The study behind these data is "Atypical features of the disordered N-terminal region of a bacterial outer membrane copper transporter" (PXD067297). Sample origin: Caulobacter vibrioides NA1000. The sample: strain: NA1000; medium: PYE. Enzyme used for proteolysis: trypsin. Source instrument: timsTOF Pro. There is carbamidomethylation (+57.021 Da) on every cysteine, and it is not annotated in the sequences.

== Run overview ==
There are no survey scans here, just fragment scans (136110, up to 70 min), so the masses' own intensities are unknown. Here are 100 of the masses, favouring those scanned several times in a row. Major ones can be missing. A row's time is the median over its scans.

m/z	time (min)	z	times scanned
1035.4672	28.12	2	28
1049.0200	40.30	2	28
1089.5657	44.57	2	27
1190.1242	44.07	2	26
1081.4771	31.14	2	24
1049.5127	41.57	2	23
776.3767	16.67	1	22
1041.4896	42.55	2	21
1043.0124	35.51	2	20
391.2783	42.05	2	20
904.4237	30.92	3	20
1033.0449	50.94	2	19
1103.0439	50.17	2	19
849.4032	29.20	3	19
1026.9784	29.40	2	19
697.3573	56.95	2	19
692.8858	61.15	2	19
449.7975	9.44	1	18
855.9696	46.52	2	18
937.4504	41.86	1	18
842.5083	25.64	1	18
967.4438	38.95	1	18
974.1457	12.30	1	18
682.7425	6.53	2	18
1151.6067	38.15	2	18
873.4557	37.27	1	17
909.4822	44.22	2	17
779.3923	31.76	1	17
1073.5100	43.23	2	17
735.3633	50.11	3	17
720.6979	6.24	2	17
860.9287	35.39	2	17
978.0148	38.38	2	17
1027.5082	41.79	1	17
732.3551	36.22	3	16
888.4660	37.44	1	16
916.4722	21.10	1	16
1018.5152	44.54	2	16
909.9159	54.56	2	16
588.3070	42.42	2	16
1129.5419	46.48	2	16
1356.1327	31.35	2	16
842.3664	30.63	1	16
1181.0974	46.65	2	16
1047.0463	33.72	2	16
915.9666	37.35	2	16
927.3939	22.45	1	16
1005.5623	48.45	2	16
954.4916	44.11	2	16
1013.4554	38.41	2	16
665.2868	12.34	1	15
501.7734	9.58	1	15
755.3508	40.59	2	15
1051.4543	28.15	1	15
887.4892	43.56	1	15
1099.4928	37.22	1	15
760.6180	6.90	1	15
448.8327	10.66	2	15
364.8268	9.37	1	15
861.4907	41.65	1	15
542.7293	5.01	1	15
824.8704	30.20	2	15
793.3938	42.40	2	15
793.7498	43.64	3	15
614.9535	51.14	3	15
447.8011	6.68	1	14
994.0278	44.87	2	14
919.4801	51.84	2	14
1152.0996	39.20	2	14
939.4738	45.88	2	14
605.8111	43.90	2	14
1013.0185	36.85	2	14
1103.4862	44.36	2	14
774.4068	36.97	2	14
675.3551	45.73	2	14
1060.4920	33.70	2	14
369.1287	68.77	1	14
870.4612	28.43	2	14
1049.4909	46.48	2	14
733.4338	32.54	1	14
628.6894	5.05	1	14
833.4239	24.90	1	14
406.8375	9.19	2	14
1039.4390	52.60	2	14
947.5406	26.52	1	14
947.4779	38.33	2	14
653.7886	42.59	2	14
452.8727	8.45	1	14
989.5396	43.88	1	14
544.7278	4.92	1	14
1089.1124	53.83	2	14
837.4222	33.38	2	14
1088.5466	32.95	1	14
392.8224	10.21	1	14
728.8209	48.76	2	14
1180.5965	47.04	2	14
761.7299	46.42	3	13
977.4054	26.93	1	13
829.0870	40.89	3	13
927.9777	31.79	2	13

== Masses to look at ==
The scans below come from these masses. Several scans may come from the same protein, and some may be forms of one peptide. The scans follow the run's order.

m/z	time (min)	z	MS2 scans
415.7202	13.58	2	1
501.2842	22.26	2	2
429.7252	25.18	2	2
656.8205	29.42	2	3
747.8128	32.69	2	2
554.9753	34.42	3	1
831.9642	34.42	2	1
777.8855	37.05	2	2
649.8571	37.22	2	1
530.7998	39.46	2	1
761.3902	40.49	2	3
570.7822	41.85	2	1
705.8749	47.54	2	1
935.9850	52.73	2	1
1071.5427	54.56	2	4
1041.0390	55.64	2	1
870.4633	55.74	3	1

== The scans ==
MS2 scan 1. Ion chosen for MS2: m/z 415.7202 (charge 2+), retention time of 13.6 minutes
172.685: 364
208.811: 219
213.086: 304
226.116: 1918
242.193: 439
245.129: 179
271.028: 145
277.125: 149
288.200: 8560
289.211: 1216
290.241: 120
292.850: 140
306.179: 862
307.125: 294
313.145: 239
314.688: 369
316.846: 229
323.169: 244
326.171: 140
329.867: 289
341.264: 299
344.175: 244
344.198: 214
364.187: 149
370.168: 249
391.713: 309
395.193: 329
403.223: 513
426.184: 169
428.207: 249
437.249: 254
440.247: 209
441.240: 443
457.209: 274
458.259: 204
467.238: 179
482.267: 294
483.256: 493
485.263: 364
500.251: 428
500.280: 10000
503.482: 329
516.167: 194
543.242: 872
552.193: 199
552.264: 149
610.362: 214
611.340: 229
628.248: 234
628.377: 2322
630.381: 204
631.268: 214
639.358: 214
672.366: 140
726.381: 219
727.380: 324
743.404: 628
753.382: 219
Leading candidate: SDKPDLR - confident
Matched peaks:
- int. PD, 213.086
- y(2), 288.200
- y(5)-NH3++, 306.179
- b(3)-H2O, 313.145
- y(5)++, 314.688
- int. PDL, 326.171
- y(3), 403.223
- b(4), 428.207
- y(4)-H2O, 482.267
- y(4)-NH3, 483.256
- y(4), 500.280
- b(5), 543.242
- y(5)-H2O, 610.362
- y(5)-NH3, 611.340
- y(5), 628.377
- y(6)-NH3, 726.381
- y(6), 743.404

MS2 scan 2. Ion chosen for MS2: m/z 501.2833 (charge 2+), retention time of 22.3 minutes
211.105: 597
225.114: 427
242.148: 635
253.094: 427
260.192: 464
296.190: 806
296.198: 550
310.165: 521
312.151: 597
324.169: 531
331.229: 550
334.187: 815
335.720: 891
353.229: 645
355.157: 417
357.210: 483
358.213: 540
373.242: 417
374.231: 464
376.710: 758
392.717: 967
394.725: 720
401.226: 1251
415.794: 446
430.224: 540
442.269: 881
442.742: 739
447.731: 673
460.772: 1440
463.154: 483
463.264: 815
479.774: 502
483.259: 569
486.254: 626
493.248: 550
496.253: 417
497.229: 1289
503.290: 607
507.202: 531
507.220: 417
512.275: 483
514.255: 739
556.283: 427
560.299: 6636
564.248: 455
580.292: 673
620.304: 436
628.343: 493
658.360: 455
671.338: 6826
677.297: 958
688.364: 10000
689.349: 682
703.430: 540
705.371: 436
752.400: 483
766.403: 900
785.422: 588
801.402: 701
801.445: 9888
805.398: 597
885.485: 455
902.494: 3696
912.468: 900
Leading candidate: VTLQGENLK - confident
Matched peaks:
- int. LQ, 242.148
- y(2), 260.192
- b(3)-H2O, 296.198
- y(3)-NH3, 357.210
- y(7)-NH3++, 392.717
- y(7)++, 401.226
- b(4), 442.269
- y(8)-H2O++, 442.742
- y(4)-NH3, 486.254
- y(4), 503.290
- y(5), 560.299
- y(6)-NH3, 671.338
- y(6), 688.364
- y(7), 801.445
- y(8)-NH3, 885.485
- y(8), 902.494

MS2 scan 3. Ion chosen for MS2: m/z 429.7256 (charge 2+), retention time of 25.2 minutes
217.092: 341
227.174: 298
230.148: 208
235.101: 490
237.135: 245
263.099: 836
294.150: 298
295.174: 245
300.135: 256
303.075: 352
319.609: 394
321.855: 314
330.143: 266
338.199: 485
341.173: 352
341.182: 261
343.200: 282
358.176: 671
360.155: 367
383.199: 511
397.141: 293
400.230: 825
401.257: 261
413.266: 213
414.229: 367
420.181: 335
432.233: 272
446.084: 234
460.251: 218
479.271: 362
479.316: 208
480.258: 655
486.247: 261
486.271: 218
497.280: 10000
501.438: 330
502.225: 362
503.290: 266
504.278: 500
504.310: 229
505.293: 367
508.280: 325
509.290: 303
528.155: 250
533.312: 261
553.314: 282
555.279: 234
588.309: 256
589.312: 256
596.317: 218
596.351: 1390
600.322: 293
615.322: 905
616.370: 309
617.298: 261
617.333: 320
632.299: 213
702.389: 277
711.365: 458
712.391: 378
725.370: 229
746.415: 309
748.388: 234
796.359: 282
Leading candidate: FDVPGPAR - confident
Matched peaks:
- b(2), 263.099
- y(3), 343.200
- y(4)-NH3, 383.199
- y(4), 400.230
- y(5)-NH3, 480.258
- y(5), 497.280
- y(6), 596.351
- y(7), 711.365

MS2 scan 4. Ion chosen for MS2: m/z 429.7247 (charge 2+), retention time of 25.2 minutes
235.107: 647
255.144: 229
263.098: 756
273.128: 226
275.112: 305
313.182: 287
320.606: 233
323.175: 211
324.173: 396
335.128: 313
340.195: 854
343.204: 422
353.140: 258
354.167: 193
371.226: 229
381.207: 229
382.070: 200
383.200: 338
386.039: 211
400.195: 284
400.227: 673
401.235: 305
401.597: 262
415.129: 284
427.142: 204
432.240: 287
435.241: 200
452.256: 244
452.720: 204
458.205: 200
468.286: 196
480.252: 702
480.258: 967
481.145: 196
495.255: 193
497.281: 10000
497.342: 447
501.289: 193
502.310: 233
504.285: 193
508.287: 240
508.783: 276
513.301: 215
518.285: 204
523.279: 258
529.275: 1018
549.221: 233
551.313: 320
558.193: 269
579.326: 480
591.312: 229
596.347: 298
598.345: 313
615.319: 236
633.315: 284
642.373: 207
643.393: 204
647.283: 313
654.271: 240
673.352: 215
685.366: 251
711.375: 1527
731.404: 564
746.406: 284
The same precursor as scan 3 and at about the same time. Shared peaks include scan 3's b(2), y(3), y(4), y(5), y(6) and y(7).
Leading candidate: FDVPGPAR - confident
Matched peaks:
- a(2), 235.107
- b(2), 263.098
- y(3), 343.204
- y(4)-NH3, 383.200
- y(4), 400.227
- y(5)-NH3, 480.258
- y(5), 497.281
- y(6)-NH3, 579.326
- y(6), 596.347
- y(7), 711.375

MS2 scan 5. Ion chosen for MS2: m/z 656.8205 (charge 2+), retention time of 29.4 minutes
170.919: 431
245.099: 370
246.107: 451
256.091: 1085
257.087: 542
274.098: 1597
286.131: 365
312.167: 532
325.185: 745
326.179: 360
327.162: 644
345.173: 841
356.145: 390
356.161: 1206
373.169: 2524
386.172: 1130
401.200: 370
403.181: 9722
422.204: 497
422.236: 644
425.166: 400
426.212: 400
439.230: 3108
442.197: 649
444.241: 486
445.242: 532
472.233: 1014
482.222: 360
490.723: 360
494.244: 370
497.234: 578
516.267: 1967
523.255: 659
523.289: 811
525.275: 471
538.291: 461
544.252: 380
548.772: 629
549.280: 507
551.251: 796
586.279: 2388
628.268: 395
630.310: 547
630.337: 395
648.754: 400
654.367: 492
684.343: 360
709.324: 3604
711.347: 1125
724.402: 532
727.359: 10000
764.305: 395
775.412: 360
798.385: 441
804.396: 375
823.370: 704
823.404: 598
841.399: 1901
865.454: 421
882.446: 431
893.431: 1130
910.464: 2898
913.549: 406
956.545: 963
Leading candidate: DASVVNPNLPTGE - confident
Matched peaks:
- a(3), 246.107
- b(3)-H2O, 256.091
- b(3), 274.098
- int. PNL, 325.185
- a(4), 345.173
- b(4), 373.169
- y(4), 403.181
- int. PNLP, 422.236
- int. NPNL, 439.230
- a(5), 444.241
- b(5), 472.233
- y(5), 516.267
- b(6), 586.279
- y(6), 630.310
- y(7), 727.359
- y(8)-H2O, 823.404
- y(8), 841.399
- b(9)-NH3, 893.431
- b(9), 910.464

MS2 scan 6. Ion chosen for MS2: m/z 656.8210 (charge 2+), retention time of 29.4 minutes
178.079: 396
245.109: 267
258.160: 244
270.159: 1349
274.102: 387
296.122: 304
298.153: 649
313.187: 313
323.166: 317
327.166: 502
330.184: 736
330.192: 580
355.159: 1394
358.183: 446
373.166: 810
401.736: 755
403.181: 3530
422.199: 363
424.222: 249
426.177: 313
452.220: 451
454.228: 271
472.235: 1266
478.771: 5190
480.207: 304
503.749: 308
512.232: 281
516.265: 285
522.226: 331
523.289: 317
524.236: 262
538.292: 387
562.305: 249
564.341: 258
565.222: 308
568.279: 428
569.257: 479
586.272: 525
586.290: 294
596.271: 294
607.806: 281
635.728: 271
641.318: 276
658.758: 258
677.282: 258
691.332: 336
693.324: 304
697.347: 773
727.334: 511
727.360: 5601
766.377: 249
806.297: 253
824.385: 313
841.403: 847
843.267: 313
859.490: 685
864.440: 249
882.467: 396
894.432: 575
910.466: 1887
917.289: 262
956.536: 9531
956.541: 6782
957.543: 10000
The same precursor as scan 5 and at about the same time. Shared peaks include scan 5's b(3), b(4), b(5), b(9), y(4), y(5), y(7) and y(8).
Leading candidate: DASVVNPNLPTGE - confident
Matched peaks:
- b(3), 274.102
- int. VVN, 313.187
- b(4)-H2O, 355.159
- b(4), 373.166
- y(4), 403.181
- b(5)-H2O, 454.228
- b(5), 472.235
- y(5), 516.265
- int. PNLPT, 523.289
- b(6)-NH3, 569.257
- y(7), 727.360
- y(8), 841.403
- a(9), 882.467
- b(9), 910.466

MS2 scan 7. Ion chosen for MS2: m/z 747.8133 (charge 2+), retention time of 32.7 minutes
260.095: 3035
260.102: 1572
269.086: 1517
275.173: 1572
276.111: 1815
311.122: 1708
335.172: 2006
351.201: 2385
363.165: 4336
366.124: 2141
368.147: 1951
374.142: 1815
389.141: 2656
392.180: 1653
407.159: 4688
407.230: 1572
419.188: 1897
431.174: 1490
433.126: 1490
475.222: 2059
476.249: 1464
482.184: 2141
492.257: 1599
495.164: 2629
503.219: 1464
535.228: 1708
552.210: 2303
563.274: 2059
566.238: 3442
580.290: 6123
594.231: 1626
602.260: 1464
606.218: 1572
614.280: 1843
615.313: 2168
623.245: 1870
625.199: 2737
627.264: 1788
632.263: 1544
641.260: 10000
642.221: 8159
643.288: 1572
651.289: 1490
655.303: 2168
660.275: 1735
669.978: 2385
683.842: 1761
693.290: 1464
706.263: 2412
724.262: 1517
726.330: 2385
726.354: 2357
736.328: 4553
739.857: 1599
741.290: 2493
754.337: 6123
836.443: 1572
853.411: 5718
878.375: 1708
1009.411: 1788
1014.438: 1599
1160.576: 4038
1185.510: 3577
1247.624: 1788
Leading candidate: AYQYDIVCNGYE - confident
Matched peaks:
- y(2), 311.122
- a(3), 335.172
- b(3), 363.165
- y(3), 368.147
- int. YDI, 392.180
- int. QYD, 407.159
- int. VCNG, 431.174
- y(4), 482.184
- int. CNGY, 495.164
- b(5)-H2O, 623.245
- y(5)-NH3, 625.199
- b(5), 641.260
- y(5), 642.221
- y(6)-NH3, 724.262
- b(6)-H2O, 736.328
- y(6), 741.290
- b(6), 754.337
- b(7), 853.411

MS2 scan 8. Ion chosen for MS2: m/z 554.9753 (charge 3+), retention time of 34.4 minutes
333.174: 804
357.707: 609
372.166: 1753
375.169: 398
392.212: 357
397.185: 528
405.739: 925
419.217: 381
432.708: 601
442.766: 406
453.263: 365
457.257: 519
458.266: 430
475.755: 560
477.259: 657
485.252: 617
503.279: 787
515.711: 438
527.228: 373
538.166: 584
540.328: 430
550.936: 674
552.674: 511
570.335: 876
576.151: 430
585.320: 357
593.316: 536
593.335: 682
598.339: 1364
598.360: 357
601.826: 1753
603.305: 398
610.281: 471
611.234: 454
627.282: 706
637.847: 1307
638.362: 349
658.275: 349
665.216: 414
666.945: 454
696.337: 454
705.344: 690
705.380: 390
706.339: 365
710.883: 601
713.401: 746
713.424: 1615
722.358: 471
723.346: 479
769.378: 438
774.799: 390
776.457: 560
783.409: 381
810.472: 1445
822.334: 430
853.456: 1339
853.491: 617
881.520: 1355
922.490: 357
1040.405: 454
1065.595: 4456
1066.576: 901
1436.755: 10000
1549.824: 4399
Leading candidate: LLYAHPSAPPLGLGEK - confident
Matched peaks:
- y(3), 333.174
- int. YAH, 372.166
- y(8)++, 405.739
- b(9)++, 475.755
- int. LYAH, 485.252
- y(5), 503.279
- a(5), 570.335
- y(12)-NH3++, 593.316
- b(5), 598.339
- y(6)-H2O, 598.360
- y(12)++, 601.826
- y(7), 713.424
- y(8), 810.472
- b(8), 853.456
- y(9), 881.520
- y(11), 1065.595
- y(14), 1436.755
- y(15), 1549.824

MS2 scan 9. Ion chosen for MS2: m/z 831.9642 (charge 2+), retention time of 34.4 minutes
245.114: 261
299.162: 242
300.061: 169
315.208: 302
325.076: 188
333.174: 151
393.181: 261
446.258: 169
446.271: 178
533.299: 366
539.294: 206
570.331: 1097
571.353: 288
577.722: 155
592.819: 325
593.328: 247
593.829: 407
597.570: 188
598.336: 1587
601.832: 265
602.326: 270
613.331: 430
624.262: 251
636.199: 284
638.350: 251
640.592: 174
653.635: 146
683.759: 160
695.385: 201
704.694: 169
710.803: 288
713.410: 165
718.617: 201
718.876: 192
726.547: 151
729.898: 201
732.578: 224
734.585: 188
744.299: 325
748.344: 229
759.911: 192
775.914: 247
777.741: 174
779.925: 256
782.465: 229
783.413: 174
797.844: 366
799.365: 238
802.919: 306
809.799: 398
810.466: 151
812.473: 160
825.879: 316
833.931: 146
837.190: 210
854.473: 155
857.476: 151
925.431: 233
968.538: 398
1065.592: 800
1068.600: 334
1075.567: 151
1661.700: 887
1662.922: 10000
Same neutral mass as scan 8, in a different charge state and at about the same time. Shared peaks include that scan's b(5), y(3), y(7), y(8), y(11) and y(12)++.
Leading candidate: LLYAHPSAPPLGLGEK - confident
Matched peaks:
- y(3), 333.174
- y(4), 446.258
- y(11)++, 533.299
- y(12)-H2O++, 592.819
- y(12)-NH3++, 593.328
- b(5), 598.336
- y(12)++, 601.832
- b(6), 695.385
- y(7), 713.410
- y(14)++, 718.876
- y(8), 810.466
- y(10), 968.538
- y(11), 1065.592
- precursor, 1662.922

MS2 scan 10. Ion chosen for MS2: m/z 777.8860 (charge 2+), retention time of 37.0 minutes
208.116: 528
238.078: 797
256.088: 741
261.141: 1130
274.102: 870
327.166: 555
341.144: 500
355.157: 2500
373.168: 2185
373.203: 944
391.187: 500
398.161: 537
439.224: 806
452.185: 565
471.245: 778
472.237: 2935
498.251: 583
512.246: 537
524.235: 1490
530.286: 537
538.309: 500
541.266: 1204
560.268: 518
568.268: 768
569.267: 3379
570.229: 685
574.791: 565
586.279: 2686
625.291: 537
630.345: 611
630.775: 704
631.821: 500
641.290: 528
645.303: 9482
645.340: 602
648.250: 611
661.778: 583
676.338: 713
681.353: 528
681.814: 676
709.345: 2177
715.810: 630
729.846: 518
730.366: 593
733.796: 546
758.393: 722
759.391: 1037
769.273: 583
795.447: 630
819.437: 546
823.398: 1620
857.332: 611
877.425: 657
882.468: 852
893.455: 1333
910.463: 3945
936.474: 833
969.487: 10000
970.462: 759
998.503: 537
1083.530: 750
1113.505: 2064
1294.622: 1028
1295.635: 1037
Compared with scan 6, this peptide measures about 242.13 Da heavier. Shared peaks include scan 6's b(3), b(4), b(5) and b(9). Moved by the same mass: that scan's y(4) to 645.303 (y(6) here), y(5) to 758.393 (y(7) here), y(7) to 969.487 (y(9) here), y(8) to 1083.530 (y(10) here).
Leading candidate: DASVVNPNLPTGEIE - confident
Matched peaks:
- b(3)-H2O, 256.088
- y(2), 261.141
- b(3), 274.102
- b(4)-H2O, 355.157
- b(4), 373.168
- int. NPNL, 439.224
- b(5), 472.237
- int. PTGEI, 498.251
- b(6)-H2O, 568.268
- b(6), 586.279
- y(6), 645.303
- y(7), 758.393
- a(9), 882.468
- b(9), 910.463
- y(9), 969.487
- y(10), 1083.530
- b(13), 1294.622
- b(13) iso1, 1295.635

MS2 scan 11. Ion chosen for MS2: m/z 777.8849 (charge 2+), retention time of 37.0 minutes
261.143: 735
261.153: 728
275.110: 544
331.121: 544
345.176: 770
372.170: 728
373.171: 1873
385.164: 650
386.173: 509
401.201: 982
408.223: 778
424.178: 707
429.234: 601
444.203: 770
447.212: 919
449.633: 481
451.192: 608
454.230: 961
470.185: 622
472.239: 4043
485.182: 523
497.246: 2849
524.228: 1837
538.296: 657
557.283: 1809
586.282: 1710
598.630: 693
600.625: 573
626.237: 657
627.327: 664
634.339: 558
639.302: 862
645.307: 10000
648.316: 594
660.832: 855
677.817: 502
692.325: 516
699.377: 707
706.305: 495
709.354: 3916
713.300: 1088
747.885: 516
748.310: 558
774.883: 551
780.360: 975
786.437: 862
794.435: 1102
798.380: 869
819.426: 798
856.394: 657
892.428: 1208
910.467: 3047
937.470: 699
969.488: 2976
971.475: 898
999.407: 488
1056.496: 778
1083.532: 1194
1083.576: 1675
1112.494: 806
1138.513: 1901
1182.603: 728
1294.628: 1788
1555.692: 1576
Same precursor as scan 10 and at about the same time. The peaks in common include scan 10's b(5), b(6), b(9), b(13), y(2), y(6), y(9) and y(10).
Leading candidate: DASVVNPNLPTGEIE - probable
Matched peaks:
- y(2), 261.143
- a(4), 345.176
- y(3)-H2O, 372.170
- b(4), 373.171
- int. TGEI, 401.201
- y(4), 447.212
- b(5)-H2O, 454.230
- b(5), 472.239
- b(6), 586.282
- y(6), 645.307
- b(8)-NH3, 780.360
- b(9), 910.467
- y(9), 969.488
- y(10), 1083.532
- y(11), 1182.603
- b(13), 1294.628

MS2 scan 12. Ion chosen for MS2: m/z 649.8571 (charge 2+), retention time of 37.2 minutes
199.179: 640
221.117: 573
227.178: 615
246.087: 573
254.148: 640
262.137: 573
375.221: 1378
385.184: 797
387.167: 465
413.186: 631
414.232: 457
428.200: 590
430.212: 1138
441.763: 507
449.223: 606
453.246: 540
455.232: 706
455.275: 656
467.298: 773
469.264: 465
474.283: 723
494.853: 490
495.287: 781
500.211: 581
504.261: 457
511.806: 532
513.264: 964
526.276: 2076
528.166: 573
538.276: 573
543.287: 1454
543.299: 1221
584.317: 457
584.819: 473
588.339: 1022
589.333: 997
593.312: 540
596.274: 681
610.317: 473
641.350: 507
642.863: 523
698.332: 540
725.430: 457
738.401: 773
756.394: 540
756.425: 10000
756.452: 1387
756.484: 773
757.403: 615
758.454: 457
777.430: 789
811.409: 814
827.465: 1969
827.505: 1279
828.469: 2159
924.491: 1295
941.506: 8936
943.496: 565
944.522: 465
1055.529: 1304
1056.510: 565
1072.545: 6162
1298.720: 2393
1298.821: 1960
Leading candidate: LLMNAPANVLDK - confident
Matched peaks:
- a(2), 199.179
- b(2), 227.178
- y(2), 262.137
- y(3), 375.221
- y(8)++, 414.232
- int. LMNA, 430.212
- b(4)-NH3, 455.232
- y(4), 474.283
- b(5)-NH3, 526.276
- b(5), 543.299
- y(11)-H2O++, 584.317
- y(11)-H2O++ iso1, 584.819
- y(5), 588.339
- y(11)++, 593.312
- int. PANVLD, 610.317
- precursor-NH3++, 641.350
- y(7)-H2O, 738.401
- y(7), 756.425
- y(8), 827.465
- b(9), 924.491
- y(9), 941.506
- y(10)-NH3, 1055.529
- y(10), 1072.545
- precursor, 1298.720

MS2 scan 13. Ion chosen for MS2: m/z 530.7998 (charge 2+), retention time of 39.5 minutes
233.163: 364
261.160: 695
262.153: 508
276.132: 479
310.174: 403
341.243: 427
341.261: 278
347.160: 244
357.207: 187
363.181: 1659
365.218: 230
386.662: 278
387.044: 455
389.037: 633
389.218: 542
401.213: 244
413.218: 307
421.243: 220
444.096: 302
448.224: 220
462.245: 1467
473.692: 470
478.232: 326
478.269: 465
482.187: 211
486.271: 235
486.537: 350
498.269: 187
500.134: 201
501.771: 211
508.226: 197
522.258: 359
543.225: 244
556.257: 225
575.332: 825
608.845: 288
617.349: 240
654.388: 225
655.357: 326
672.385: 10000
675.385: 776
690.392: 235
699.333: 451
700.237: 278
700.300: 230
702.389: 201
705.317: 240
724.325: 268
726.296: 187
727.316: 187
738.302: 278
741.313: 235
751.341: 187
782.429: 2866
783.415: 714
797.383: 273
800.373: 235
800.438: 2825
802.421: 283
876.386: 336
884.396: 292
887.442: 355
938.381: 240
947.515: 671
Leading candidate: IFQPLVGMR - confident
Matched peaks:
- a(2), 233.163
- b(2), 261.160
- int. FQ, 276.132
- y(3), 363.181
- b(3), 389.218
- y(4), 462.245
- b(4), 486.271
- y(5), 575.332
- y(6)-NH3, 655.357
- y(6), 672.385
- y(7)-NH3, 783.415
- y(7), 800.438
- y(8), 947.515

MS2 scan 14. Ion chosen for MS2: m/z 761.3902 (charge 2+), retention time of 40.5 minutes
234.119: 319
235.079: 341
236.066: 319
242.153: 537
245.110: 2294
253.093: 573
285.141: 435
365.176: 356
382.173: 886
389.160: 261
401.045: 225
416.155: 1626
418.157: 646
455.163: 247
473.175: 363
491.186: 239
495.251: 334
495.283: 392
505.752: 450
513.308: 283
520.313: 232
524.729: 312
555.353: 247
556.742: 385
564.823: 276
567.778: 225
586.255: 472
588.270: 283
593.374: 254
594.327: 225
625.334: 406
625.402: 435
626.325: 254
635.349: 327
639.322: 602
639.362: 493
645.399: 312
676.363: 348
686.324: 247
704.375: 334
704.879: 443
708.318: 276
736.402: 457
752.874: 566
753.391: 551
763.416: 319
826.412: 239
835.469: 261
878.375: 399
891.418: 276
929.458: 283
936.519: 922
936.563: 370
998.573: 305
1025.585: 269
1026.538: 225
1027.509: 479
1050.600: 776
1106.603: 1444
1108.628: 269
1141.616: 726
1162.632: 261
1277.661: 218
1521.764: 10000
Leading candidate: DHYGLTQLVLHPE - confident
Matched peaks:
- b(2)-H2O, 235.079
- y(2), 245.110
- b(2), 253.093
- y(3), 382.173
- b(3), 416.155
- b(4)-H2O, 455.163
- b(4), 473.175
- y(4), 495.251
- b(9)-NH3++, 505.752
- b(5), 586.255
- y(5), 594.327
- y(11)++, 635.349
- precursor-NH3++, 752.874
- y(7), 835.469
- y(8), 936.519
- b(9), 1027.509
- y(10), 1106.603
- b(11), 1277.661
- precursor, 1521.764

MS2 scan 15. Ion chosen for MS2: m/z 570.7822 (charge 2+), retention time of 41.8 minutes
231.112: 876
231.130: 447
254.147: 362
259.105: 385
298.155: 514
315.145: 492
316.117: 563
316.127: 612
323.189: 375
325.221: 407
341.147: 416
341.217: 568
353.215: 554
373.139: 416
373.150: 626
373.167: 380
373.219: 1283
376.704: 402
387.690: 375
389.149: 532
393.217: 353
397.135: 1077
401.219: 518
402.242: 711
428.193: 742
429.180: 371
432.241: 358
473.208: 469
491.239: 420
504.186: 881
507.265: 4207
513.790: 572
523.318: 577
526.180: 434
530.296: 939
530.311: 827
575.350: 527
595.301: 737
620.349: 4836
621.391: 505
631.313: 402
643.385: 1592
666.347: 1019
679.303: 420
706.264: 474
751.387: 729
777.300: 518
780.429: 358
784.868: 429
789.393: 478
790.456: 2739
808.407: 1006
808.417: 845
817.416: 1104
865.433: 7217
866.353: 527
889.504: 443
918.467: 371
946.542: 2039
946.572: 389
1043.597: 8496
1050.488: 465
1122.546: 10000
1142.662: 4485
Leading candidate: QFGGMLNAFR - confident
Matched peaks:
- b(2)-NH3, 259.105
- b(3)-H2O, 315.145
- b(3)-NH3, 316.127
- b(4)-NH3, 373.150
- y(3), 393.217
- b(5)-NH3, 504.186
- y(4), 507.265
- y(5), 620.349
- y(6), 751.387
- y(7), 808.417
- y(8), 865.433

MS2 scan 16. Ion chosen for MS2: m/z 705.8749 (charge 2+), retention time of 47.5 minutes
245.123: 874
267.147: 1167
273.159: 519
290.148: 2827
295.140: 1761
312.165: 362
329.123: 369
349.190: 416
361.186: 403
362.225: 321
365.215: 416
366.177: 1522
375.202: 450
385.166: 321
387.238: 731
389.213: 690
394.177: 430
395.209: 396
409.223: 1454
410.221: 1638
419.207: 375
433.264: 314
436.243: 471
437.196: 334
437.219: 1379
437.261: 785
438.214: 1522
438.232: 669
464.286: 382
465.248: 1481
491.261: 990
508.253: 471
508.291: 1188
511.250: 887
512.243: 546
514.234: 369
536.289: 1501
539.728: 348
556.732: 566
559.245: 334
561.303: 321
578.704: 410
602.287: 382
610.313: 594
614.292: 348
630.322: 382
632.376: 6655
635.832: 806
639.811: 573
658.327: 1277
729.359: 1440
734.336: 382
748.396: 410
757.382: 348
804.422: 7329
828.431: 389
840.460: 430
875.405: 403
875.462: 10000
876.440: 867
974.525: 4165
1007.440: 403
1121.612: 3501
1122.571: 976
Leading candidate: AAFFVAGDPAVFAK - confident
Matched peaks:
- b(3), 290.148
- y(3), 365.215
- int. FVAG, 375.202
- a(4), 409.223
- b(4)-H2O, 419.207
- b(4), 437.219
- y(9)++, 438.232
- y(4), 464.286
- int. AFFV, 465.248
- a(5), 508.291
- b(5), 536.289
- y(11)++, 561.303
- y(6), 632.376
- y(8), 804.422
- y(9), 875.462
- b(9), 876.440
- y(10), 974.525
- y(11), 1121.612

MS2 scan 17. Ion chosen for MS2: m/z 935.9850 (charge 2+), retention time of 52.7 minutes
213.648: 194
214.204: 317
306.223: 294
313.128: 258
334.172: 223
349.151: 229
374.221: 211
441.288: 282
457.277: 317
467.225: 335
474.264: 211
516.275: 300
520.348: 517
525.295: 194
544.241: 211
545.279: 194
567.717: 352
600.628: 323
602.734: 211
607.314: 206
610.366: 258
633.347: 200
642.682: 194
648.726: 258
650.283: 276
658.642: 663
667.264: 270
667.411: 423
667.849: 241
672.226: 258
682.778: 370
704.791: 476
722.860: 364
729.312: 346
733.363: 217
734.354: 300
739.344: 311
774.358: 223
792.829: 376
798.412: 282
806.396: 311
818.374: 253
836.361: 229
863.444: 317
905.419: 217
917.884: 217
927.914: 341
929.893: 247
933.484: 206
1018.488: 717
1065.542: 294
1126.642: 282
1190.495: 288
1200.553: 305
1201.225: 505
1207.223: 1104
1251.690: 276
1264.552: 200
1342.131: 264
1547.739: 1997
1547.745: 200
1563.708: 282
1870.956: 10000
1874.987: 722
Leading candidate: no confident match

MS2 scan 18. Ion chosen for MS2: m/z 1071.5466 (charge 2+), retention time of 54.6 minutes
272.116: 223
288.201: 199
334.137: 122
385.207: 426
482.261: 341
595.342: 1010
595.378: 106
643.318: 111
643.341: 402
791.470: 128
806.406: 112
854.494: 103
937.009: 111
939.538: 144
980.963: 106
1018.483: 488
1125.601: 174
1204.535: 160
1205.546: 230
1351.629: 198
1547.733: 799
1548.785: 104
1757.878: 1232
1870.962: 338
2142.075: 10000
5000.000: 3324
Leading candidate: AAELPLPVFGEPDYPEEIR - confident
Matched peaks:
- y(2), 288.201
- int. FGE, 334.137
- b(4), 385.207
- b(5), 482.261
- b(6), 595.342
- y(5), 643.341
- b(8), 791.470
- y(6), 806.406
- y(8), 1018.483
- y(10), 1204.535
- y(10) iso1, 1205.546
- y(11), 1351.629
- y(13), 1547.733
- y(15), 1757.878
- y(16), 1870.962
- precursor, 2142.075

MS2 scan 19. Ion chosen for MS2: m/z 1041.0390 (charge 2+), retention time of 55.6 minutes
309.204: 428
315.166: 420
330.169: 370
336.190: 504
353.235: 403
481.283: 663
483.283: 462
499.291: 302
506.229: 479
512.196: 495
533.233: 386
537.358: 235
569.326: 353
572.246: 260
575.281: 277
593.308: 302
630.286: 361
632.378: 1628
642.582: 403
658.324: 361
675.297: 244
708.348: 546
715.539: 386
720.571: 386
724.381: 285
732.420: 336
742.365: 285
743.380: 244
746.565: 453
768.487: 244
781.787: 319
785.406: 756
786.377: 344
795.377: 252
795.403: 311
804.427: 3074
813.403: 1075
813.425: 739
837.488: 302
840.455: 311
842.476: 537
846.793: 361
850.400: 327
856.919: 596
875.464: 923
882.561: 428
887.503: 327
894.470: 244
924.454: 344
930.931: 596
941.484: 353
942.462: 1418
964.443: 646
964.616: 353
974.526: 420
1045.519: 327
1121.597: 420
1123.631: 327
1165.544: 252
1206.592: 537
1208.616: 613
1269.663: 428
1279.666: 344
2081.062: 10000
Against scan 16, the neutral mass is about 670.33 Da heavier. Shared peaks include scan 16's y(6), y(8), y(9), y(10) and y(11). Moved by the same mass: scan 16's b(5) to 1206.592 (b(13) here).
Leading candidate: SLGLGAGDAAFFVAGDPAVFAK - probable
Matched peaks:
- b(6)-H2O, 481.283
- b(6), 499.291
- y(6), 632.378
- b(9), 742.365
- b(10)-H2O, 795.403
- y(8), 804.427
- b(10), 813.403
- y(9), 875.464
- b(11)-H2O, 942.462
- y(10), 974.526
- y(11), 1121.597
- b(13), 1206.592
- precursor, 2081.062

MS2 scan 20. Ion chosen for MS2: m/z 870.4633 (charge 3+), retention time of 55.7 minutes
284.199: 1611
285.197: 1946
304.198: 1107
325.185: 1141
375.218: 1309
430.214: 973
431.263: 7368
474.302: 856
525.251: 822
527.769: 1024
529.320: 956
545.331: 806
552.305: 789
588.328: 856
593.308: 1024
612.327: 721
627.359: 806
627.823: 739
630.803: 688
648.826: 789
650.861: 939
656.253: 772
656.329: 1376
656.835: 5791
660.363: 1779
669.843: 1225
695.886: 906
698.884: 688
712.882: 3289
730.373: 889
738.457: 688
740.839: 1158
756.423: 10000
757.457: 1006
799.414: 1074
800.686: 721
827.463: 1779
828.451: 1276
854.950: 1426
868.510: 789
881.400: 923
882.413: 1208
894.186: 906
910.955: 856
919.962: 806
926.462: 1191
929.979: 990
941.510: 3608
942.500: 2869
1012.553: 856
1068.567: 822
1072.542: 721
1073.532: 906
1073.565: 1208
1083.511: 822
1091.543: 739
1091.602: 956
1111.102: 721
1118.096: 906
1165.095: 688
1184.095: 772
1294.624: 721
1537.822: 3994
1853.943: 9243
Against scan 12, this peptide measures about 1310.67 Da heavier. Recurring here: that scan's y(3), y(5), y(7), y(8), y(9), y(10) and y(11)++. Shifted by that mass: scan 12's b(2) to 1537.822 (b(14) here), b(5) to 1853.943 (b(17) here).
Leading candidate: VIAFPLNQQGQDLLMNAPANVLDK - probable
Matched peaks:
- b(3), 284.199
- int. PLN, 325.185
- y(3), 375.218
- b(4), 431.263
- y(10)-H2O++, 527.769
- y(5), 588.328
- y(11)++, 593.308
- y(7), 756.423
- y(8), 827.463
- y(16)-H2O++, 854.950
- y(9), 941.510
- b(10), 1068.567
- y(10), 1072.542
- b(12)-NH3, 1294.624
- b(14), 1537.822
- b(17), 1853.943

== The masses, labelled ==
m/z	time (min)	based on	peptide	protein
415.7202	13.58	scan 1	SDKPDLR	aspS
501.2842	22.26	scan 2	VTLQGENLK	Heme:hemopexin-binding protein (A0A0H3C583)
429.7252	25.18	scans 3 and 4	FDVPGPAR	Heme:hemopexin-binding protein (A0A0H3C583)
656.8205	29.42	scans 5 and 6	DASVVNPNLPTGE	aspS
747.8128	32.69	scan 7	AYQYDIVCNGYE	aspS
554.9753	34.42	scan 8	LLYAHPSAPPLGLGEK	Heme:hemopexin-binding protein (A0A0H3C583)
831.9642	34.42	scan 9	LLYAHPSAPPLGLGEK	Heme:hemopexin-binding protein (A0A0H3C583)
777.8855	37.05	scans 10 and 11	DASVVNPNLPTGEIE	aspS
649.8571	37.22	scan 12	LLMNAPANVLDK	aspS
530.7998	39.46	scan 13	IFQPLVGMR	Heme:hemopexin-binding protein (A0A0H3C583)
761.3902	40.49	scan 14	DHYGLTQLVLHPE	aspS
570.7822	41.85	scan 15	QFGGMLNAFR	aspS
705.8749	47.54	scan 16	AAFFVAGDPAVFAK	aspS
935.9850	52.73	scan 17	unknown	-
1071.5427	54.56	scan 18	AAELPLPVFGEPDYPEEIR	aspS
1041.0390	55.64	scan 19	SLGLGAGDAAFFVAGDPAVFAK	aspS
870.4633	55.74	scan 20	VIAFPLNQQGQDLLMNAPANVLDK	aspS

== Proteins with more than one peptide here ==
- Scans 1, 5, 6, 7, 10, 11, 12, 14, 15, 16, 18, 19 and 20: 11 peptides of Aspartate--tRNA(Asp/Asn) ligase (aspS, Q9A734). These scans cover residues 43-55, 81-95, 107-125, 305-311, 402-423, 491-502, 533-542 and 571-594 of its 609 residues.
- Scans 2, 3, 4, 8, 9 and 13: 4 peptides of Heme:hemopexin-binding protein (CCNA_00639, A0A0H3C583). These scans cover residues 132-140, 330-338, 485-492 and 495-510 of its 541 residues.